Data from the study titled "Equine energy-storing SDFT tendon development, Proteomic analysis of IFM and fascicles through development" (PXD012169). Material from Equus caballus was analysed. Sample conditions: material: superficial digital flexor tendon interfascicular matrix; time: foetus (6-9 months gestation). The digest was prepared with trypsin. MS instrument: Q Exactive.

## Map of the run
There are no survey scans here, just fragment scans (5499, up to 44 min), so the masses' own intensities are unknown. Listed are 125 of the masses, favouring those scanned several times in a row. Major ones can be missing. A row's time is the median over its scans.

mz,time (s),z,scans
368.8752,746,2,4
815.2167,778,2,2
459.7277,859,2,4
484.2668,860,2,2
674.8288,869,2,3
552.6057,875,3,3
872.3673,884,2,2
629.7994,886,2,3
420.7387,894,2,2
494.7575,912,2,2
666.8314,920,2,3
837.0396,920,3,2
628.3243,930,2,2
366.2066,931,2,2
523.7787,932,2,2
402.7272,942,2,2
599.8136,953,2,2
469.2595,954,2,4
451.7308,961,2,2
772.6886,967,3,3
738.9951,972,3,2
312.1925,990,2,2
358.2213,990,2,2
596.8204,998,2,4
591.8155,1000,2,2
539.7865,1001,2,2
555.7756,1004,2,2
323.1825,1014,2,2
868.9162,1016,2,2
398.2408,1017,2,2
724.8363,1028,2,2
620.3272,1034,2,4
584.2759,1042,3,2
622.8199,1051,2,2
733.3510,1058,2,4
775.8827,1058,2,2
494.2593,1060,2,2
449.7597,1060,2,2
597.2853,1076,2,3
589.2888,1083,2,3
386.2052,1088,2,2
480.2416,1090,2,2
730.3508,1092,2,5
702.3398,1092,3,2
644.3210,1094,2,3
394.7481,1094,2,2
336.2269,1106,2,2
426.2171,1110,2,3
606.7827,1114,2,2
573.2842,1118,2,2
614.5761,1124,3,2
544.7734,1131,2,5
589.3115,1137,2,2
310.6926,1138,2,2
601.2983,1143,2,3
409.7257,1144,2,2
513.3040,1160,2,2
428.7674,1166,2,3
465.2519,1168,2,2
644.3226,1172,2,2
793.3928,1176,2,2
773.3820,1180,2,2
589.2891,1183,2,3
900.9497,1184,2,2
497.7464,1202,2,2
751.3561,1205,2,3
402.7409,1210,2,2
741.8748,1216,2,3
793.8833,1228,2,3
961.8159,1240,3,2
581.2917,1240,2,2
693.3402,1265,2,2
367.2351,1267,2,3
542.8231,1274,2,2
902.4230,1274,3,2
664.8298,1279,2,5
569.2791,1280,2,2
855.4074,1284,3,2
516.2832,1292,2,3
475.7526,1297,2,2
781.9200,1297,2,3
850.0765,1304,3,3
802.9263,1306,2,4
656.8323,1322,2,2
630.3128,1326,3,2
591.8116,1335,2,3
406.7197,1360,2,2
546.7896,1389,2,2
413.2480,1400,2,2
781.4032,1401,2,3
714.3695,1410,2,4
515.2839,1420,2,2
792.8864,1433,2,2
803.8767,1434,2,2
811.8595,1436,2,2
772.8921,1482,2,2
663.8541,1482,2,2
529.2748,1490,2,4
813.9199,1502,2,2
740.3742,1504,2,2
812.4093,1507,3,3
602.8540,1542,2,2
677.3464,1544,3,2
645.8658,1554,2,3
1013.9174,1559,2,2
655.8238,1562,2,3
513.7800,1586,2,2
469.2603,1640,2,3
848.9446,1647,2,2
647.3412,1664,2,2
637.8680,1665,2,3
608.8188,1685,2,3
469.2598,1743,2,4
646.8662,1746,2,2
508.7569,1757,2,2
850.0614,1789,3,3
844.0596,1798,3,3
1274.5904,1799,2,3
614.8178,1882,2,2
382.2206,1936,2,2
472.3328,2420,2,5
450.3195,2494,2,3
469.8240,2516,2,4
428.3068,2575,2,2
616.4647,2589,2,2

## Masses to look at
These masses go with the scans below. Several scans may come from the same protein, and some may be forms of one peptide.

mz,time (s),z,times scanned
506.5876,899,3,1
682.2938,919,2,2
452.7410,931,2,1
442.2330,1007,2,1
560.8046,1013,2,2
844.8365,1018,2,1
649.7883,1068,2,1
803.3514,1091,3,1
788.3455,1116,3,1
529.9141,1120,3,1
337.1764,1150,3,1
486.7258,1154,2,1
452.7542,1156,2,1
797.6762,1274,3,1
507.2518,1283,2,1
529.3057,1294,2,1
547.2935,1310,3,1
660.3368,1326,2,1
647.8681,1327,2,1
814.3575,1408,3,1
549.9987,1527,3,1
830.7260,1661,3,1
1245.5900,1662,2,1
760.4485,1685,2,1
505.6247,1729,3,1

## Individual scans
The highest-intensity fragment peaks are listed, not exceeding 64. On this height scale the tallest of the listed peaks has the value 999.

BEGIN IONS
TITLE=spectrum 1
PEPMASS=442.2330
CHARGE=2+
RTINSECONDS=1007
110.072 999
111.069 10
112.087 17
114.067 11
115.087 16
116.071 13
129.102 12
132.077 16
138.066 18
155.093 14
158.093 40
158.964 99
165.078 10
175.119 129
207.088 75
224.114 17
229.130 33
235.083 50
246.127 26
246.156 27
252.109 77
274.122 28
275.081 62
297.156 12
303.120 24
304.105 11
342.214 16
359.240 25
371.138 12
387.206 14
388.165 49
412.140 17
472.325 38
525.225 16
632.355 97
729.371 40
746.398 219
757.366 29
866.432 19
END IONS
ID: HNC[Carbamidomethyl]LLAR
Probability correct: 99%
What each peak is: 110.07 is imm(H); 746.40 is y6+; 175.12 is y1+; 632.36 is y5+; 252.11 is b2+; 275.08 is int(NC[Carbamidomethyl]); 235.08 is b2-NH3+; 388.17 is int(NC[Carbamidomethyl]L); 158.09 is y1-NH3+; 729.37 is y6-NH3+; 472.33 is y4+; 229.13 is y2-NH3+; 274.12 is int(C[Carbamidomethyl]L); 246.16 is y2+; 246.13 is int(C[Carbamidomethyl]L-CO); 359.24 is y3+; 224.11 is a2+; 112.09 is imm(R-NH3); 412.14 is b3+; 342.21 is y3-NH3+; 525.23 is b4+; 387.21 is int(C[Carbamidomethyl]LL)

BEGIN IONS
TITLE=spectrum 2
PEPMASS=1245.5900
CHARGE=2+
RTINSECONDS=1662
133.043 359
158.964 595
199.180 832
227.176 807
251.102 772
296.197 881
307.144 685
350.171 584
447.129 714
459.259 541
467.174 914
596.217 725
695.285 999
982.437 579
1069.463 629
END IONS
ID: LISYVC[Carbamidomethyl]SQEDILSSSIVEC[Carbamidomethyl]C[Carbamidomethyl]K
Probability correct: 90%
What each peak is: 695.29 is y5+; 467.17 is y3+; 296.20 is b3-H2O+; 199.18 is a2+; 227.18 is b2+; 251.10 is int(SY); 596.22 is y4+; 307.14 is y2+; 1069.46 is y9+; 350.17 is int(SYV); 982.44 is y8+; 459.26 is b4-H2O+; 133.04 is imm(C(cam))

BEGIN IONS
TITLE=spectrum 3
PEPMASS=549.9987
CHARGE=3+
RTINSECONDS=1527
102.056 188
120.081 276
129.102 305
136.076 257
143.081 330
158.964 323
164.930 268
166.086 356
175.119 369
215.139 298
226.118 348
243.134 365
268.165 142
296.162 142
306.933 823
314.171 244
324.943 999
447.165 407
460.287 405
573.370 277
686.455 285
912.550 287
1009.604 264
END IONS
ID: KAPQLTPPELIALTR
Probability correct: 90%
What each peak is: 460.29 is y4+; 175.12 is y1+; 912.55 is y8+; 686.46 is y6+; 573.37 is y5+; 1009.60 is y9+; 102.06 is imm(E); 296.16 is int(TPP)

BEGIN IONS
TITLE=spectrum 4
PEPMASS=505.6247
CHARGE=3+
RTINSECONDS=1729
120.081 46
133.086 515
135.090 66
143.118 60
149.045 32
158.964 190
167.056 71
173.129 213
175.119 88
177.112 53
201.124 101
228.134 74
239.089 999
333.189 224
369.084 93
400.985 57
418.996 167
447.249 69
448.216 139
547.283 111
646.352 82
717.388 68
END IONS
ID: SLVQAVTVAVVDGTR
Probability correct: 99%
What each peak is: 333.19 is y3+; 173.13 is a2+; 448.22 is y4+; 547.28 is y5+; 201.12 is b2+; 175.12 is y1+; 646.35 is y6+; 717.39 is y7+

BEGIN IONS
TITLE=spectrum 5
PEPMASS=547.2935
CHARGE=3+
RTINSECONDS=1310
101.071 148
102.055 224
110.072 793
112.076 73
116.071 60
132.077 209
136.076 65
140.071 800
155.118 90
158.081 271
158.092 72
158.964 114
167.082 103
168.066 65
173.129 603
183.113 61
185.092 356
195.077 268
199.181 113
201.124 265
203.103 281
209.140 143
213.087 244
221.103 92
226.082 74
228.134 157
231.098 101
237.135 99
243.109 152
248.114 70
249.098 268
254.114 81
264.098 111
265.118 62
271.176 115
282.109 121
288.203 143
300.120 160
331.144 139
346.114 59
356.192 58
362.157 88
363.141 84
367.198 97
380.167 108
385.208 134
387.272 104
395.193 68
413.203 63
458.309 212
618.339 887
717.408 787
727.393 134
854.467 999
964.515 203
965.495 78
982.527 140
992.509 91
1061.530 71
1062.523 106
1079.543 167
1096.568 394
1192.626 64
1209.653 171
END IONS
ID: ETSLLNQHVC[Carbamidomethyl]AVIR
Probability correct: 99%
What each peak is: 854.47 is y7+; 618.34 is y5+; 110.07 is imm(H); 717.41 is y6+; 173.13 is int(SL-CO); 1096.57 is y9+; 203.10 is a2+; 201.12 is int(SL); 213.09 is b2-H2O+; 102.06 is a1+; 458.31 is y4+; 1209.65 is y10+; 1079.54 is y9-NH3+; 300.12 is b3-H2O+; 228.13 is int(LN); 243.11 is int(NQ); 101.07 is imm(Q); 209.14 is int(HV-CO); 288.20 is y2+; 982.53 is y8+; 331.14 is int(VC[Carbamidomethyl]A); 271.18 is y2-NH3+; 380.17 is int(NQH); 387.27 is y3+; 231.10 is b2+; 237.14 is int(HV); 965.50 is y8-NH3+; 158.09 is y1-NH3+; 1192.63 is y10-NH3+; 413.20 is b4-H2O+; 183.11 is int(SL-H2O); 356.19 is int(LNQ)

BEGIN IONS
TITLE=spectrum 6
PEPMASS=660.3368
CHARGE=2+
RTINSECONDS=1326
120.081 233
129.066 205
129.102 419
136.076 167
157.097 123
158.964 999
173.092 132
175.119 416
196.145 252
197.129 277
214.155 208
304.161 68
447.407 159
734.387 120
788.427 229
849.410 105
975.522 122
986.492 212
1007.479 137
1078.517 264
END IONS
ID: QLAGTDMEISVR
Probability correct: 90%
What each peak is: 175.12 is y1+; 1078.52 is y10+; 214.16 is a2+; 1007.48 is y9+; 734.39 is y6+; 849.41 is y7+

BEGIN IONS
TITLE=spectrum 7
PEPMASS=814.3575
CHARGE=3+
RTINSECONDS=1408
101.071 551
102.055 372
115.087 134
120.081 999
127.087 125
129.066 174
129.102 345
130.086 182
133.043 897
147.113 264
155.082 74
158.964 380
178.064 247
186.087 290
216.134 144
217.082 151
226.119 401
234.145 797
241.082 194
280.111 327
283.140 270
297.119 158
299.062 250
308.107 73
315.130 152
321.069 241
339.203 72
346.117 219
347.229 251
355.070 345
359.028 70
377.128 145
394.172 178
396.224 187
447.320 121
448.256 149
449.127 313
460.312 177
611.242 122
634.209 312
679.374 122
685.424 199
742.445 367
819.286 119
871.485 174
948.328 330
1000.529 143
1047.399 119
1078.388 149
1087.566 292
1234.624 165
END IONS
ID: C[Carbamidomethyl]C[Carbamidomethyl]QGQGQEVC[Carbamidomethyl]FSEEGPQLISK
Probability correct: 99%
What each peak is: 120.08 is imm(F); 133.04 is a1+; 234.15 is y2+; 101.07 is imm(Q); 226.12 is int(PQ); 102.06 is imm(E); 742.45 is y7+; 129.10 is y1-H2O+; 948.33 is b8+; 280.11 is int(C[Carbamidomethyl]F-CO); 449.13 is b3+; 634.21 is b5+; 1087.57 is y10+; 186.09 is int(QG); 283.14 is int(GPQ); 147.11 is y1+; 347.23 is y3+; 321.07 is b2+; 346.12 is int(C[Carbamidomethyl]QG); 685.42 is y6+; 396.22 is int(GPQL); 130.09 is y1-NH3+; 460.31 is y4+; 871.49 is y8+; 1234.62 is y11+; 297.12 is int(GQE-H2O); 315.13 is int(GQE); 217.08 is int(SE); 216.13 is y2-H2O+; 1000.53 is y9+; 127.09 is int(GP-CO); 819.29 is b7+; 1047.40 is b9+; 155.08 is int(GP); 308.11 is int(C[Carbamidomethyl]F); 339.20 is int(PQL)

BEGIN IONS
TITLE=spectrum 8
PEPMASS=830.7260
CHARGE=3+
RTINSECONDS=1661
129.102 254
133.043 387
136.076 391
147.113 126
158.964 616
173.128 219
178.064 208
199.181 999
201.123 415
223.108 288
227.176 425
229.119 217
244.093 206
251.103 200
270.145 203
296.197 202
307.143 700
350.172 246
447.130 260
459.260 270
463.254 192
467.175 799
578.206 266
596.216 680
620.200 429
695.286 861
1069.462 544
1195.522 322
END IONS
The same neutral mass as scan 2, at another charge and at about the same time. Shared peaks include that scan's b2+, y2+, y3+, y4+, y5+ and y9+.
ID: LISYVC[Carbamidomethyl]SQEDILSSSIVEC[Carbamidomethyl]C[Carbamidomethyl]K
Probability correct: 90%
What each peak is: 199.18 is a2+; 695.29 is y5+; 467.18 is y3+; 307.14 is y2+; 596.22 is y4+; 1069.46 is y9+; 227.18 is b2+; 201.12 is int(IS); 136.08 is imm(Y); 133.04 is imm(C(cam)); 1195.52 is b10+; 223.11 is int(SY-CO); 459.26 is b4-H2O+; 578.21 is y4-H2O+; 129.10 is y1-H2O+; 350.17 is int(SYV); 173.13 is int(IS-CO); 229.12 is int(DI); 296.20 is b3-H2O+; 251.10 is int(SY); 463.25 is int(ISYV); 147.11 is y1+

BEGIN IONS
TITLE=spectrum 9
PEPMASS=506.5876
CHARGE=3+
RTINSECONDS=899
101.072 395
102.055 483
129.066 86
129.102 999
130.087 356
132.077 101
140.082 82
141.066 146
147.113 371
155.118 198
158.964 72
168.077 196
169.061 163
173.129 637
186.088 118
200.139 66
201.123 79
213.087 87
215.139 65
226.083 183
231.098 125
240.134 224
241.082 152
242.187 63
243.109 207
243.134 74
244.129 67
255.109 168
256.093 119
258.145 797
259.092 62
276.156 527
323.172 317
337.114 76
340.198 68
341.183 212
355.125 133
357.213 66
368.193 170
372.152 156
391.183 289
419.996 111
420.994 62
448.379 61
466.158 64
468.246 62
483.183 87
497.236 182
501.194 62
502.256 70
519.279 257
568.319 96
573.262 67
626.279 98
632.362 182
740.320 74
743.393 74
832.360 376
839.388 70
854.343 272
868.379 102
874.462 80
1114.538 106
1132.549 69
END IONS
ID: QGSIEENQIKDEK
Probability correct: 99%
What each peak is: 129.10 is y1-H2O+; 258.15 is y2-H2O+; 173.13 is int(SI-CO); 276.16 is y2+; 102.06 is imm(E); 101.07 is a1+; 147.11 is y1+; 130.09 is y1-NH3+; 391.18 is y3+; 519.28 is y4+; 243.11 is int(NQ); 168.08 is b2-H2O+; 632.36 is y5+; 497.24 is b5-H2O+; 368.19 is b4-H2O+; 255.11 is b3-H2O+; 169.06 is b2-NH3+; 372.15 is int(ENQ); 241.08 is int(EE-H2O); 231.10 is int(EE-CO); 256.09 is b3-NH3+; 186.09 is b2+; 1114.54 is y9-H2O+; 868.38 is b8-H2O+; 626.28 is b6-H2O+; 874.46 is y7+; 201.12 is int(SI); 740.32 is b7-H2O+; 243.13 is int(IE); 743.39 is y6-NH3+; 502.26 is y8++; 1132.55 is y9+; 244.13 is int(KD); 357.21 is int(IKD); 215.14 is int(IE-CO); 242.19 is int(IK); 259.09 is int(EE); 501.19 is int(EENQ)

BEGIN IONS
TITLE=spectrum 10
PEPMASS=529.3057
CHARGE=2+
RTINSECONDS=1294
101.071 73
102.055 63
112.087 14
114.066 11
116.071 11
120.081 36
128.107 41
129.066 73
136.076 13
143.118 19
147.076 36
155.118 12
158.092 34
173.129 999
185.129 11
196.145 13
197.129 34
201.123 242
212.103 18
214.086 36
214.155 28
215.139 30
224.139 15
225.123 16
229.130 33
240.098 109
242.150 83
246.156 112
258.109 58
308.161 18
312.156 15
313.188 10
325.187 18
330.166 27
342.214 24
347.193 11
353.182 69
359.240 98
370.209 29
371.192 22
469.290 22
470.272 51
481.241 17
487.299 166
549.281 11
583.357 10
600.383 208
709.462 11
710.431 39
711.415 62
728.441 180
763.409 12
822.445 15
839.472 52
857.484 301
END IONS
ID: SLEQLQLAR
Probability correct: 99%
What each peak is: 173.13 is a2+; 857.48 is y7+; 201.12 is b2+; 600.38 is y5+; 728.44 is y6+; 487.30 is y4+; 246.16 is y2+; 240.10 is int(EQ-H2O); 359.24 is y3+; 242.15 is int(QL); 101.07 is imm(Q); 353.18 is int(LEQ-H2O); 102.06 is imm(E); 711.42 is y6-NH3+; 258.11 is int(EQ); 839.47 is y7-H2O+; 470.27 is y4-NH3+; 158.09 is y1-NH3+; 229.13 is y2-NH3+; 370.21 is int(QLQ); 214.16 is int(QL-CO); 330.17 is b3+; 342.21 is y3-NH3+; 469.29 is y4-H2O+; 371.19 is int(LEQ); 312.16 is b3-H2O+; 112.09 is imm(R-NH3); 185.13 is int(LA); 583.36 is y5-NH3+; 313.19 is int(QLA)

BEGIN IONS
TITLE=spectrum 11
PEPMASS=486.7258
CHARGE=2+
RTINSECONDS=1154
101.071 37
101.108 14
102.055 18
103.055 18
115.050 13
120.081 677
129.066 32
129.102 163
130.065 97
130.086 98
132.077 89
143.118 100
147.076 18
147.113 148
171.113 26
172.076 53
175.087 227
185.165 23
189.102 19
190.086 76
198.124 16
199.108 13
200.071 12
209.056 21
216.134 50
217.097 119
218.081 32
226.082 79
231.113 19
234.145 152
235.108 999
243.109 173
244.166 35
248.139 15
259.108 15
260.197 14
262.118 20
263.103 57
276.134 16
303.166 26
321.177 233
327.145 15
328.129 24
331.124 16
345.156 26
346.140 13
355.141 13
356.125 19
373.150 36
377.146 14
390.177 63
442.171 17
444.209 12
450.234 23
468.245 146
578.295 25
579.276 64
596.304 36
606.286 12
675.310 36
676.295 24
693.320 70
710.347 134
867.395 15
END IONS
ID: DFNQFSSK
Probability correct: 99%
What each peak is: 235.11 is a2+; 120.08 is imm(F); 321.18 is y3+; 243.11 is int(NQ); 129.10 is y1-H2O+; 234.15 is y2+; 147.11 is y1+; 468.25 is y4+; 710.35 is y6+; 130.09 is y1-NH3+; 693.32 is y6-NH3+; 579.28 is y5-NH3+; 390.18 is int(FNQ); 263.10 is b2+; 216.13 is y2-H2O+; 101.07 is imm(Q); 596.30 is y5+; 303.17 is y3-H2O+; 578.30 is y5-H2O+; 450.23 is y4-H2O+; 262.12 is int(FN); 276.13 is int(QF); 248.14 is int(QF-CO); 377.15 is b3+; 101.11 is imm(K)

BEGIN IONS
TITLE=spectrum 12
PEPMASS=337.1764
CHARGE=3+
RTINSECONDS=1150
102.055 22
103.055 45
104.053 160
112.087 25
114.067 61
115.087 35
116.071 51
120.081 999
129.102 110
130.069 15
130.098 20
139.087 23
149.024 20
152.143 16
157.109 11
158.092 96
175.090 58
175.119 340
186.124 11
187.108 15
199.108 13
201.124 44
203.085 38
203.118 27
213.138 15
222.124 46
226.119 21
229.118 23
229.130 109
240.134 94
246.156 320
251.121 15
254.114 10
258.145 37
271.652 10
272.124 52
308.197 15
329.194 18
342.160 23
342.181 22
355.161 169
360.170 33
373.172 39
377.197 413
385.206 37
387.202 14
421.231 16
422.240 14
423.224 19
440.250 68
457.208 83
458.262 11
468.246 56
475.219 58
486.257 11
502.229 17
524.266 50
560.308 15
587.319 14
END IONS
ID: EKDLFMAR
Probability correct: 99%
What each peak is: 120.08 is imm(F); 377.20 is y3+; 175.12 is y1+; 246.16 is y2+; 355.16 is b3-H2O+; 104.05 is imm(M); 229.13 is y2-NH3+; 158.09 is y1-NH3+; 240.13 is b2-H2O+; 175.09 is int(MA-CO); 468.25 is b4-H2O+; 524.27 is y4+; 201.12 is int(DL-CO); 373.17 is b3+; 203.09 is int(MA); 258.15 is b2+; 360.17 is y3-NH3+; 112.09 is imm(R-NH3); 229.12 is int(DL); 102.06 is a1+; 157.11 is y1-H2O+; 486.26 is b4+; 458.26 is a4+

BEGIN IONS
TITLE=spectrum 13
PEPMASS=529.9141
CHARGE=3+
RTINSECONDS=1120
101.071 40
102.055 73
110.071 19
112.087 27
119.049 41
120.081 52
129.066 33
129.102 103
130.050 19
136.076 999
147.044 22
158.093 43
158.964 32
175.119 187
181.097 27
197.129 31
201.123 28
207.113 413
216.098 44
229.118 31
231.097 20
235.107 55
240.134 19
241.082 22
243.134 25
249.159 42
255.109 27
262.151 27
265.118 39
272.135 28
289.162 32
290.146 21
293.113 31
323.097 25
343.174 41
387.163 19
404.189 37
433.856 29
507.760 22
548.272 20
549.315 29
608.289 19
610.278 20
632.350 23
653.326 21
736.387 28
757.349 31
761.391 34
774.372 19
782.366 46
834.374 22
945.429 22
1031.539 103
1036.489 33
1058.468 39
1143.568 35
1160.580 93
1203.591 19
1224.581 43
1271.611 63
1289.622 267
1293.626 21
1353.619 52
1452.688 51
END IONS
ID: AYEENREM[Oxidation]FLNR
Probability correct: 99%
What each peak is: 136.08 is imm(Y); 207.11 is a2+; 1289.62 is y10-CH4SO+; 175.12 is y1+; 1031.54 is y8-CH4SO+; 1160.58 is y9-CH4SO+; 102.06 is imm(E); 235.11 is b2+; 1353.62 is y10+; 120.08 is imm(F); 1452.69 is y11-CH4SO+; 158.09 is y1-NH3+; 1224.58 is y9+; 265.12 is int(YE-CO); 761.39 is y6-CH4SO+; 289.16 is y2+; 293.11 is int(YE); 549.32 is y4+; 272.14 is y2-NH3+; 112.09 is imm(R-NH3); 632.35 is y5-CH4SO+; 548.27 is y8++

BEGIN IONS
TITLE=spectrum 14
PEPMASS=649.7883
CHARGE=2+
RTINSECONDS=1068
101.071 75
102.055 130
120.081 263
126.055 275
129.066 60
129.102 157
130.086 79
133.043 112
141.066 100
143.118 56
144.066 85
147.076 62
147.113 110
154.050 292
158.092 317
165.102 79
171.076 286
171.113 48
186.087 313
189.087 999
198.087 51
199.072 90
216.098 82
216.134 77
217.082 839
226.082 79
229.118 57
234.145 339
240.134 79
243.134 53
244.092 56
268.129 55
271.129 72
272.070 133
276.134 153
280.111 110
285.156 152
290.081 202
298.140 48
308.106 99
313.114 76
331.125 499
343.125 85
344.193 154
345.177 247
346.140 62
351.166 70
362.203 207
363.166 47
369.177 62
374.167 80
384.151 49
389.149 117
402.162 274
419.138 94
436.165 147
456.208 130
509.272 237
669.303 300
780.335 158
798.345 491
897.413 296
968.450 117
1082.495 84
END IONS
ID: SENAVEC[Carbamidomethyl]FQSK
Probability correct: 99%
What each peak is: 189.09 is a2+; 217.08 is b2+; 331.13 is b3+; 798.35 is y6+; 234.15 is y2+; 158.09 is int(NA-CO); 186.09 is int(NA); 669.30 is y5+; 897.41 is y7+; 402.16 is b4+; 120.08 is imm(F); 345.18 is y3-NH3+; 509.27 is y4+; 362.20 is y3+; 290.08 is int(EC[Carbamidomethyl]); 780.34 is y6-H2O+; 129.10 is y1-H2O+; 344.19 is y3-H2O+; 276.13 is int(FQ); 285.16 is int(NAV); 436.17 is int(C[Carbamidomethyl]FQ); 272.07 is int(EC[Carbamidomethyl]-H2O); 102.06 is imm(E); 389.15 is int(VEC[Carbamidomethyl]); 968.45 is y8+; 133.04 is imm(C(cam)); 280.11 is int(C[Carbamidomethyl]F-CO); 147.11 is y1+; 308.11 is int(C[Carbamidomethyl]F); 199.07 is b2-H2O+; 1082.50 is y9+; 216.10 is int(QS); 374.17 is a4+; 130.09 is y1-NH3+; 226.08 is int(EN-H2O); 216.13 is y2-H2O+; 313.11 is b3-H2O+; 101.07 is imm(Q); 229.12 is int(VE); 244.09 is int(EN); 143.12 is int(AV-CO); 198.09 is int(QS-H2O); 384.15 is b4-H2O+; 171.11 is int(AV); 363.17 is int(FQS)

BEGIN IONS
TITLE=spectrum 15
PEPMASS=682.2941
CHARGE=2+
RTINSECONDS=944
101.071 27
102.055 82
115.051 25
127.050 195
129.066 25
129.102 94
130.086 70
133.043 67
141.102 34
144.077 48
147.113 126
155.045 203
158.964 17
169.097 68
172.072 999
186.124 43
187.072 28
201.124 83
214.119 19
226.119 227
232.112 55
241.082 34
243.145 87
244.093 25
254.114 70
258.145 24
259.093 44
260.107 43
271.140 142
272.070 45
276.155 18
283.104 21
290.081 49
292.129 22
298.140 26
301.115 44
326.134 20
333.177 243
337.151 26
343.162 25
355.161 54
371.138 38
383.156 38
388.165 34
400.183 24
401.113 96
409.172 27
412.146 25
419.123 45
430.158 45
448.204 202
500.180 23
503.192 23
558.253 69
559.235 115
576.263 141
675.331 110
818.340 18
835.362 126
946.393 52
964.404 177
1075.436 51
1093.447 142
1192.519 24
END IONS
ID: GNVEEC[Carbamidomethyl]VQDGEK
Probability correct: 99%
What each peak is: 172.07 is b2+; 333.18 is y3+; 155.05 is b2-NH3+; 448.20 is y4+; 964.40 is y8+; 271.14 is b3+; 1093.45 is y9+; 576.26 is y5+; 147.11 is y1+; 835.36 is y7+; 559.24 is y5-NH3+; 675.33 is y6+; 401.11 is int(EEC[Carbamidomethyl]-H2O); 129.10 is y1-H2O+; 243.15 is a3+; 102.06 is imm(E); 254.11 is b3-NH3+; 130.09 is y1-NH3+; 558.25 is y5-H2O+; 133.04 is imm(C(cam)); 232.11 is int(C[Carbamidomethyl]V-CO); 946.39 is y8-H2O+; 1075.44 is y9-H2O+; 290.08 is int(EC[Carbamidomethyl]); 144.08 is a2+; 419.12 is int(EEC[Carbamidomethyl]); 430.16 is int(QDGE); 272.07 is int(EC[Carbamidomethyl]-H2O); 301.12 is int(QDG); 259.09 is int(EE); 186.12 is int(NV-CO); 260.11 is int(C[Carbamidomethyl]V); 383.16 is b4-NH3+; 241.08 is int(EE-H2O); 388.17 is int(C[Carbamidomethyl]VQ); 187.07 is int(GE); 101.07 is imm(Q); 343.16 is int(NVE); 244.09 is int(QD); 400.18 is b4+; 1192.52 is y10+; 258.15 is y2-H2O+; 503.19 is int(C[Carbamidomethyl]VQD); 214.12 is int(NV); 818.34 is y7-NH3+; 276.16 is y2+

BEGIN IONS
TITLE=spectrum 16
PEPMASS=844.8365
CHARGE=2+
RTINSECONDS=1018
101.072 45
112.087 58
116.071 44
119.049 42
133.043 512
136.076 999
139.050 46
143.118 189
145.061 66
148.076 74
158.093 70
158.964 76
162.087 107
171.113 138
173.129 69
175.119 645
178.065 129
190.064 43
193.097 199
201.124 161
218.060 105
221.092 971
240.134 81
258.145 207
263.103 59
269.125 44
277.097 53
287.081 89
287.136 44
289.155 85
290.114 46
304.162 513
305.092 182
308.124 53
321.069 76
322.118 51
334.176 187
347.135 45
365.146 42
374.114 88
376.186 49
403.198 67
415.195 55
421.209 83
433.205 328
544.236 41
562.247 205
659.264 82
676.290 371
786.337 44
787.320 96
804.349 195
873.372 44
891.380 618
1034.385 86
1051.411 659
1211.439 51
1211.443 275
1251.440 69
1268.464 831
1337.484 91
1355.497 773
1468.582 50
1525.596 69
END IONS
ID: YGLSGC[Carbamidomethyl]C[Carbamidomethyl]SQNEEER
Probability correct: 99%
What each peak is: 136.08 is imm(Y); 221.09 is b2+; 1268.46 is y10+; 1355.50 is y11+; 1051.41 is y8+; 175.12 is y1+; 891.38 is y7+; 304.16 is y2+; 133.04 is imm(C(cam)); 676.29 is y5+; 433.21 is y3+; 1211.44 is y9+; 258.15 is int(GLS); 562.25 is y4+; 193.10 is a2+; 804.35 is y6+; 143.12 is int(GL-CO); 334.18 is b3+; 305.09 is int(SGC[Carbamidomethyl]); 201.12 is int(LS); 171.11 is int(GL); 218.06 is int(GC[Carbamidomethyl]); 787.32 is y6-NH3+; 1337.48 is y11-H2O+; 287.08 is int(SGC[Carbamidomethyl]-H2O); 1034.39 is y8-NH3+; 421.21 is b4+; 659.26 is y5-NH3+; 240.13 is int(GLS-H2O); 321.07 is int(C[Carbamidomethyl]C[Carbamidomethyl]); 158.09 is y1-NH3+; 1251.44 is y10-NH3+; 1525.60 is y13+; 173.13 is int(LS-CO); 403.20 is b4-H2O+; 145.06 is int(SG); 112.09 is imm(R-NH3); 415.20 is y3-H2O+; 1468.58 is y12+; 101.07 is imm(Q); 287.14 is y2-NH3+; 873.37 is y7-H2O+; 786.34 is y6-H2O+; 190.06 is int(GC[Carbamidomethyl]-CO); 544.24 is y4-H2O+

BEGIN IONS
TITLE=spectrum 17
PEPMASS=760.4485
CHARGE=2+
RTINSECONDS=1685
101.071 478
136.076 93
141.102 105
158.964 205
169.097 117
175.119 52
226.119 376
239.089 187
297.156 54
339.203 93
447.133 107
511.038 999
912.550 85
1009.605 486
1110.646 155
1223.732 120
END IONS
Against scan 3, the neutral mass is about 128.09 Da lighter. Recurring here: scan 3's y1+, y8+ and y9+.
ID: APQLTPPELIALTR
Probability correct: 90%
What each peak is: 1009.61 is y9+; 101.07 is imm(Q); 1110.65 is y10+; 1223.73 is y11+; 169.10 is b2+; 141.10 is a2+; 339.20 is int(PQL); 912.55 is y8+; 297.16 is b3+; 175.12 is y1+

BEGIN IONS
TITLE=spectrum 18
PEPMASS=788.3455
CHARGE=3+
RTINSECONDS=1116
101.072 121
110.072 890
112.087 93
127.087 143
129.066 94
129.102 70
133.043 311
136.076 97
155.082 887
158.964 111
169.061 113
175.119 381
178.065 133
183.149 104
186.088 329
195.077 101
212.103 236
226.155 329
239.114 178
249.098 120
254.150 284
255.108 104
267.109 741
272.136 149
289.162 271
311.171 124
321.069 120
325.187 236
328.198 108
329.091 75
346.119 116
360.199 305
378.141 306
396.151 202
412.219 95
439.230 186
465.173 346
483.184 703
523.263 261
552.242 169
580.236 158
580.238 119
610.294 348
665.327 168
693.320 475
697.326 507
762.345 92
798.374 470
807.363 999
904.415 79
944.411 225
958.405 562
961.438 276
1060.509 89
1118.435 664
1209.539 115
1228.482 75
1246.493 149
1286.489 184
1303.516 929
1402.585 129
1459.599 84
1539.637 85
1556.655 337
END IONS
ID: HEESPINPGVGQC[Carbamidomethyl]C[Carbamidomethyl]TSSYANR
Probability correct: 99%
What each peak is: 807.36 is b7+; 1303.52 is y11+; 110.07 is imm(H); 155.08 is int(PG); 267.11 is b2+; 483.18 is b4+; 1118.44 is y9+; 958.41 is y8+; 697.33 is y6+; 693.32 is b6+; 798.37 is y7+; 175.12 is y1+; 610.29 is y5+; 465.17 is b4-H2O+; 1556.66 is y14+; 186.09 is int(GQ); 133.04 is imm(C(cam)); 378.14 is b3-H2O+; 360.20 is y3+; 254.15 is int(PGV); 961.44 is b9+; 289.16 is y2+; 523.26 is y4+; 212.10 is int(NP); 325.19 is int(PIN); 944.41 is b9-NH3+; 396.15 is b3+; 439.23 is int(PGVGQ); 1286.49 is y11-NH3+; 239.11 is a2+; 552.24 is a5+; 665.33 is a6+; 580.24 is b5+; 1246.49 is y10+; 272.14 is y2-NH3+; 127.09 is int(PG-CO); 1402.59 is y12+; 311.17 is int(PGVG); 101.07 is imm(Q); 321.07 is int(C[Carbamidomethyl]C[Carbamidomethyl]); 249.10 is b2-H2O+; 346.12 is int(GQC[Carbamidomethyl]); 136.08 is imm(Y); 412.22 is int(SPIN); 112.09 is imm(R-NH3); 1060.51 is b10+; 1539.64 is y14-NH3+; 1459.60 is y13+; 904.42 is b8+; 1228.48 is y10-H2O+

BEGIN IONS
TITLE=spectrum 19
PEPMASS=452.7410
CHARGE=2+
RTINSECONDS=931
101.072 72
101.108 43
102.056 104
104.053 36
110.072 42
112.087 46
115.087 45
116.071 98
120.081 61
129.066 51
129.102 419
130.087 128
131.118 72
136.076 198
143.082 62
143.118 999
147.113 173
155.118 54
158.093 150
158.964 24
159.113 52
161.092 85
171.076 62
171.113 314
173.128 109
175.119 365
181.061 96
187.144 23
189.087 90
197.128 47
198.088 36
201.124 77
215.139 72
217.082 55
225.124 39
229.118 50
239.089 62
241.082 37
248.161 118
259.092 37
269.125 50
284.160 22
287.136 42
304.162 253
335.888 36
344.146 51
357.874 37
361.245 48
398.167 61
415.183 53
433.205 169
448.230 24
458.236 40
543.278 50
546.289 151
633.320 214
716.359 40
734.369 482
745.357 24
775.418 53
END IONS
ID: AVTSIEER
Probability correct: 99%
What each peak is: 143.12 is a2+; 734.37 is y6+; 175.12 is y1+; 171.11 is b2+; 304.16 is y2+; 633.32 is y5+; 433.21 is y3+; 546.29 is y4+; 158.09 is y1-NH3+; 173.13 is int(VT-CO); 102.06 is imm(E); 189.09 is int(TS); 161.09 is int(TS-CO); 201.12 is int(VT); 171.08 is int(TS-H2O); 112.09 is imm(R-NH3); 287.14 is y2-NH3+; 716.36 is y6-H2O+; 241.08 is int(EE-H2O); 259.09 is int(EE)

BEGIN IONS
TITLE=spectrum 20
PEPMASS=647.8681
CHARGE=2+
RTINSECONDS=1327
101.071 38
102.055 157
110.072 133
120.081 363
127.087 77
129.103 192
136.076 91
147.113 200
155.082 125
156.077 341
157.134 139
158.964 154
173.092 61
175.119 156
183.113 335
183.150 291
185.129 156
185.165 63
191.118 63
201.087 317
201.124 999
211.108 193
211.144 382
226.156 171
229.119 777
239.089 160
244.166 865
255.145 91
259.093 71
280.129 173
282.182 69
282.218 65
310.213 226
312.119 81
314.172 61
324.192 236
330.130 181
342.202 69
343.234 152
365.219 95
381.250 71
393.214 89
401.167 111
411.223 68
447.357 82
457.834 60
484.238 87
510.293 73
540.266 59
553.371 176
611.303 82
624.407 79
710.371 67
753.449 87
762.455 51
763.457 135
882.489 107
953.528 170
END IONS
ID: EVIAEEAPIVPK
Probability correct: 99%
What each peak is: 201.12 is a2+; 244.17 is y2+; 229.12 is b2+; 211.14 is int(PI); 201.09 is int(AE); 183.15 is int(PI-CO); 324.19 is b3-H2O+; 310.21 is int(PIV); 147.11 is y1+; 211.11 is b2-H2O+; 129.10 is y1-H2O+; 330.13 is int(AEE); 553.37 is y5+; 226.16 is y2-H2O+; 953.53 is y9+; 102.06 is a1+; 185.13 is int(IA); 343.23 is y3+; 157.13 is int(IA-CO); 401.17 is int(AEEA); 882.49 is y8+; 753.45 is y7+; 312.12 is int(AEE-H2O); 624.41 is y6+; 259.09 is int(EE); 381.25 is int(APIV); 282.18 is int(API); 342.20 is b3+; 411.22 is int(EAPI); 314.17 is int(IAE); 173.09 is int(AE-CO)

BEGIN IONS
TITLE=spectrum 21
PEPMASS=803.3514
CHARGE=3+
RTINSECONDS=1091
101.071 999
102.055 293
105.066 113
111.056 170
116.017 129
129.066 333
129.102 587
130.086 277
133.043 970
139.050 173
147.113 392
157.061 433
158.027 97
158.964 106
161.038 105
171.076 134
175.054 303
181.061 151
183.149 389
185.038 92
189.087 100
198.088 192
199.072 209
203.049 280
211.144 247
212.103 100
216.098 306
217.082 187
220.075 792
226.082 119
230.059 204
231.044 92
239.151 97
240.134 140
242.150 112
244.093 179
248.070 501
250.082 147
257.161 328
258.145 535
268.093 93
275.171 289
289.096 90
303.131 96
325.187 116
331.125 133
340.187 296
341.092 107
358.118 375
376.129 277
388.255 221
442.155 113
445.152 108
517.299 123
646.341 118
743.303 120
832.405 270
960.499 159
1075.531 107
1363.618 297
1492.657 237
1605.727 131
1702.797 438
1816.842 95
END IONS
ID: C[Carbamidomethyl]SQSENPLEC[Carbamidomethyl]QDKGEEELQK
Probability correct: 99%
What each peak is: 101.07 is imm(Q); 133.04 is a1+; 220.08 is a2+; 129.10 is y1-H2O+; 258.15 is y2-NH3+; 248.07 is b2+; 1702.80 is y14+; 147.11 is y1+; 183.15 is int(PL-CO); 358.12 is b3-H2O+; 257.16 is y2-H2O+; 216.10 is int(SQ); 1363.62 is y11+; 340.19 is int(PLE); 102.06 is imm(E); 275.17 is y2+; 376.13 is b3+; 130.09 is y1-NH3+; 832.41 is y7+; 211.14 is int(PL); 1492.66 is y12+; 388.26 is y3+; 199.07 is int(SE-H2O); 230.06 is b2-H2O+; 198.09 is int(SQ-H2O); 217.08 is int(SE); 244.09 is int(EN); 960.50 is y8+; 331.13 is int(SEN); 517.30 is y4+; 743.30 is int(PLEC[Carbamidomethyl]QD); 226.08 is int(EN-H2O); 646.34 is y5+; 325.19 is int(NPL); 242.15 is int(LQ); 445.15 is b4-H2O+; 1075.53 is y9+; 212.10 is int(NP); 189.09 is int(SE-CO); 303.13 is int(SQS); 1816.84 is y15+; 289.10 is int(C[Carbamidomethyl]Q)

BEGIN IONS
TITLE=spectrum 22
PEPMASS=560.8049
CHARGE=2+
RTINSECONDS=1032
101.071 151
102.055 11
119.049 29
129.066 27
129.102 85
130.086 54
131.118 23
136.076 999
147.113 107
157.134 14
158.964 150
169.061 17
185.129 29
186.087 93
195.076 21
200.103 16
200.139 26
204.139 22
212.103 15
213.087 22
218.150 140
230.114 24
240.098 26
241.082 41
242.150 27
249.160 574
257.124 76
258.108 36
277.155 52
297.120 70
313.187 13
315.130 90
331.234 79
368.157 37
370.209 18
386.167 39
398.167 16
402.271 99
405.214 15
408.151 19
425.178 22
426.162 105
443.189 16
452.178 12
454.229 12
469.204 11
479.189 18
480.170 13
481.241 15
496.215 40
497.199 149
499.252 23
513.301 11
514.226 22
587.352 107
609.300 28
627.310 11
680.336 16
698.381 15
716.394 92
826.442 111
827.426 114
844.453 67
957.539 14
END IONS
ID: YIQEGQALAK
Probability correct: 99%
What each peak is: 136.08 is imm(Y); 249.16 is a2+; 101.07 is imm(Q); 218.15 is y2+; 827.43 is y8-NH3+; 826.44 is y8-H2O+; 587.35 is y6+; 147.11 is y1+; 402.27 is y4+; 186.09 is int(GQ); 716.39 is y7+; 315.13 is int(QEG); 129.10 is y1-H2O+; 331.23 is y3+; 257.12 is int(GQA); 297.12 is int(QEG-H2O); 844.45 is y8+; 130.09 is y1-NH3+; 277.16 is b2+; 386.17 is int(EGQA); 258.11 is int(QE); 185.13 is int(AL); 242.15 is int(IQ); 240.10 is int(QE-H2O); 200.14 is y2-H2O+; 230.11 is int(QE-CO); 370.21 is int(GQAL); 443.19 is int(QEGQ); 200.10 is int(QA); 405.21 is b3+; 698.38 is y7-H2O+; 157.13 is int(AL-CO); 957.54 is y9+; 313.19 is int(QAL); 102.06 is imm(E); 513.30 is y5-NH3+

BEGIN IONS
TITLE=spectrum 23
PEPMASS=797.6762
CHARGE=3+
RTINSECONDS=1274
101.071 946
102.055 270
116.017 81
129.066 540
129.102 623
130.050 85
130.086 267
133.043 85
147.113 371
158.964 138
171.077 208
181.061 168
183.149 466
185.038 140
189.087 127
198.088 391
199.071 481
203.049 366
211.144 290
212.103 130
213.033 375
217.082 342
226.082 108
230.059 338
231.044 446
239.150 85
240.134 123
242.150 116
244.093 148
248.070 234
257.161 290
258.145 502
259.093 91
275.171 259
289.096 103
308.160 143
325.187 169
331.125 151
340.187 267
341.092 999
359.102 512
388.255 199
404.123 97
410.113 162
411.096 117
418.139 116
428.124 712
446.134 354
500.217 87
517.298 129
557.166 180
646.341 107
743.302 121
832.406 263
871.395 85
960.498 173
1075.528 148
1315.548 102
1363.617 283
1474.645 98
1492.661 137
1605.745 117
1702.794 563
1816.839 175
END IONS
Against scan 21, this peptide measures about 17.03 Da lighter. Shared peaks include that scan's y5+, y7+, y8+, y9+, y11+, y12+, y14+ and y15+. Shifted by that mass: scan 21's b2+ to 231.04, b3+ to 359.10.
ID: C[Pyro-carbamidomethyl]SQSENPLEC[Carbamidomethyl]QDKGEEELQK
Probability correct: 75%
What each peak is: 341.09 is b3-H2O+; 101.07 is imm(Q); 428.12 is b4-H2O+; 129.10 is y1-H2O+; 1702.79 is y14+; 359.10 is b3+; 258.15 is y2-NH3+; 199.07 is int(SE-H2O); 183.15 is int(PL-CO); 231.04 is b2+; 213.03 is b2-H2O+; 147.11 is y1+; 203.05 is a2+; 446.13 is b4+; 217.08 is int(SE); 257.16 is y2-H2O+; 211.14 is int(PL); 1363.62 is y11+; 102.06 is imm(E); 130.09 is y1-NH3+; 340.19 is int(PLE); 832.41 is y7+; 275.17 is y2+; 388.26 is y3+; 557.17 is b5-H2O+; 1816.84 is y15+; 960.50 is y8+; 325.19 is int(NPL); 331.13 is int(SEN); 244.09 is int(EN); 1075.53 is y9+; 1492.66 is y12+; 212.10 is int(NP); 517.30 is y4+; 189.09 is int(SE-CO); 743.30 is int(PLEC[Carbamidomethyl]QD); 1605.75 is y13+; 418.14 is a4+; 242.15 is int(LQ); 226.08 is int(EN-H2O); 646.34 is y5+; 289.10 is int(C[Carbamidomethyl]Q); 1474.65 is y12-H2O+; 404.12 is int(C[Carbamidomethyl]QD); 259.09 is int(EE); 500.22 is int(PLEC[Carbamidomethyl]); 133.04 is imm(C(cam)); 116.02 is a1+

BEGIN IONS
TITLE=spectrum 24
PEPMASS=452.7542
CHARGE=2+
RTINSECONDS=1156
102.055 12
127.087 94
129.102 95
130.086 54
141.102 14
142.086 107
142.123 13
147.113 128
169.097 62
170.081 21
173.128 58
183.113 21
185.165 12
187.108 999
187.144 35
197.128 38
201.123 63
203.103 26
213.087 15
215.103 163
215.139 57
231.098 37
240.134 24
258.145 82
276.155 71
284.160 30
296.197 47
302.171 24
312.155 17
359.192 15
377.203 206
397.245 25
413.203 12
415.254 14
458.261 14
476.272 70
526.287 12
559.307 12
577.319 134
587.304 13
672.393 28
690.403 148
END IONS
ID: DVLTVTEK
Probability correct: 99%
What each peak is: 187.11 is a2+; 377.20 is y3+; 215.10 is b2+; 690.40 is y6+; 577.32 is y5+; 147.11 is y1+; 129.10 is y1-H2O+; 258.15 is y2-H2O+; 276.16 is y2+; 476.27 is y4+; 201.12 is int(TV); 173.13 is int(TV-CO); 215.14 is int(LT); 130.09 is y1-NH3+; 197.13 is int(LT-H2O); 231.10 is int(TE); 187.14 is int(LT-CO); 284.16 is int(TVT-H2O); 672.39 is y6-H2O+; 203.10 is int(TE-CO); 302.17 is int(TVT); 183.11 is int(TV-H2O); 359.19 is y3-H2O+; 213.09 is int(TE-H2O); 415.25 is int(LTVT); 458.26 is y4-H2O+; 102.06 is imm(E); 559.31 is y5-H2O+

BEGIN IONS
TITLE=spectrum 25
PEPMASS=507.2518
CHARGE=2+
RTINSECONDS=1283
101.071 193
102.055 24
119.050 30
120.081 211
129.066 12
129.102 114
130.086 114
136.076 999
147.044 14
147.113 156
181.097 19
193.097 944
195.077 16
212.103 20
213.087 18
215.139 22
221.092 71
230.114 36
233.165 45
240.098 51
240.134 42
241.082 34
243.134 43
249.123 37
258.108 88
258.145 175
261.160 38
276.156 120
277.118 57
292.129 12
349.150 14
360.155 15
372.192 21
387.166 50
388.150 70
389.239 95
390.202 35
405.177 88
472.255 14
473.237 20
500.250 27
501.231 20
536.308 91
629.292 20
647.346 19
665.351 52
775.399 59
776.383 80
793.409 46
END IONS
ID: GYQEFLEK
Probability correct: 99%
What each peak is: 136.08 is imm(Y); 193.10 is a2+; 120.08 is imm(F); 101.07 is imm(Q); 258.15 is y2-H2O+; 147.11 is y1+; 276.16 is y2+; 129.10 is y1-H2O+; 130.09 is y1-NH3+; 389.24 is y3+; 536.31 is y4+; 258.11 is int(QE); 405.18 is int(QEF); 776.38 is y6-NH3+; 221.09 is b2+; 775.40 is y6-H2O+; 277.12 is int(EF); 665.35 is y5+; 240.10 is int(QE-H2O); 387.17 is int(QEF-H2O); 793.41 is y6+; 233.17 is int(FL-CO); 243.13 is int(LE); 261.16 is int(FL); 249.12 is int(EF-CO); 230.11 is int(QE-CO); 390.20 is int(EFL); 102.06 is imm(E); 215.14 is int(LE-CO); 372.19 is int(EFL-H2O); 647.35 is y5-H2O+; 349.15 is b3+; 292.13 is int(YQ)

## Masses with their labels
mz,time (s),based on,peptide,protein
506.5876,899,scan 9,QGSIEENQIKDEK,CALD1
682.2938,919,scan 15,GNVEEC[Carbamidomethyl]VQDGEK,AFP
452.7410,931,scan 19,AVTSIEER,AKAP12
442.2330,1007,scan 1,HNC[Carbamidomethyl]LLAR,AFP
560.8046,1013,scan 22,YIQEGQALAK,AFP
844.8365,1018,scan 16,YGLSGC[Carbamidomethyl]C[Carbamidomethyl]SQNEEER,AFP
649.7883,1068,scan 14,SENAVEC[Carbamidomethyl]FQSK,AFP
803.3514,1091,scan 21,C[Carbamidomethyl]SQSENPLEC[Carbamidomethyl]QDKGEEELQK,AFP
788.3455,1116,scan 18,HEESPINPGVGQC[Carbamidomethyl]C[Carbamidomethyl]TSSYANR,AFP
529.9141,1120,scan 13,AYEENREM[Oxidation]FLNR,AFP
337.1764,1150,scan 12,EKDLFMAR,AFP
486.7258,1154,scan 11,DFNQFSSK,AFP
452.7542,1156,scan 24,DVLTVTEK,AFP
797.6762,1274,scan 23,C[Pyro-carbamidomethyl]SQSENPLEC[Carbamidomethyl]QDKGEEELQK (uncertain),"AFP, if the peptide is right"
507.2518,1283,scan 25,GYQEFLEK,AFP
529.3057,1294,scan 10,SLEQLQLAR,KERA
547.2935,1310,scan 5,ETSLLNQHVC[Carbamidomethyl]AVIR,AFP
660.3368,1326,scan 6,QLAGTDMEISVR,CAPN1
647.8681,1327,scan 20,EVIAEEAPIVPK,AKAP12
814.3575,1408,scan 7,C[Carbamidomethyl]C[Carbamidomethyl]QGQGQEVC[Carbamidomethyl]FSEEGPQLISK,AFP
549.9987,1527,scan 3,KAPQLTPPELIALTR,AFP
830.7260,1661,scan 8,LISYVC[Carbamidomethyl]SQEDILSSSIVEC[Carbamidomethyl]C[Carbamidomethyl]K,AFP
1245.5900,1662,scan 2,LISYVC[Carbamidomethyl]SQEDILSSSIVEC[Carbamidomethyl]C[Carbamidomethyl]K,AFP
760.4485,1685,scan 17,APQLTPPELIALTR,AFP
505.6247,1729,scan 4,SLVQAVTVAVVDGTR,AKAP12

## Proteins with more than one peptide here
- Scans 1, 2, 3, 5, 7, 8, 11, 12, 13, 14, 15, 16, 17, 18, 21, 22, 24 and 25: 17 peptides of Alpha-fetoprotein (AFP, P49066). These scans cover residues 69-76, 108-128, 150-161, 195-205, 215-228, 272-304, 338-353, 376-413, 438-452, 488-508 and 582-602 of its 609 residues. Scan 23 may belong here too.
- Scans 4, 19 and 20: 3 peptides of A-kinase anchoring protein 12 (AKAP12, A0A3Q2H659). These scans cover residues 858-880 and 911-922 of its 1742 residues.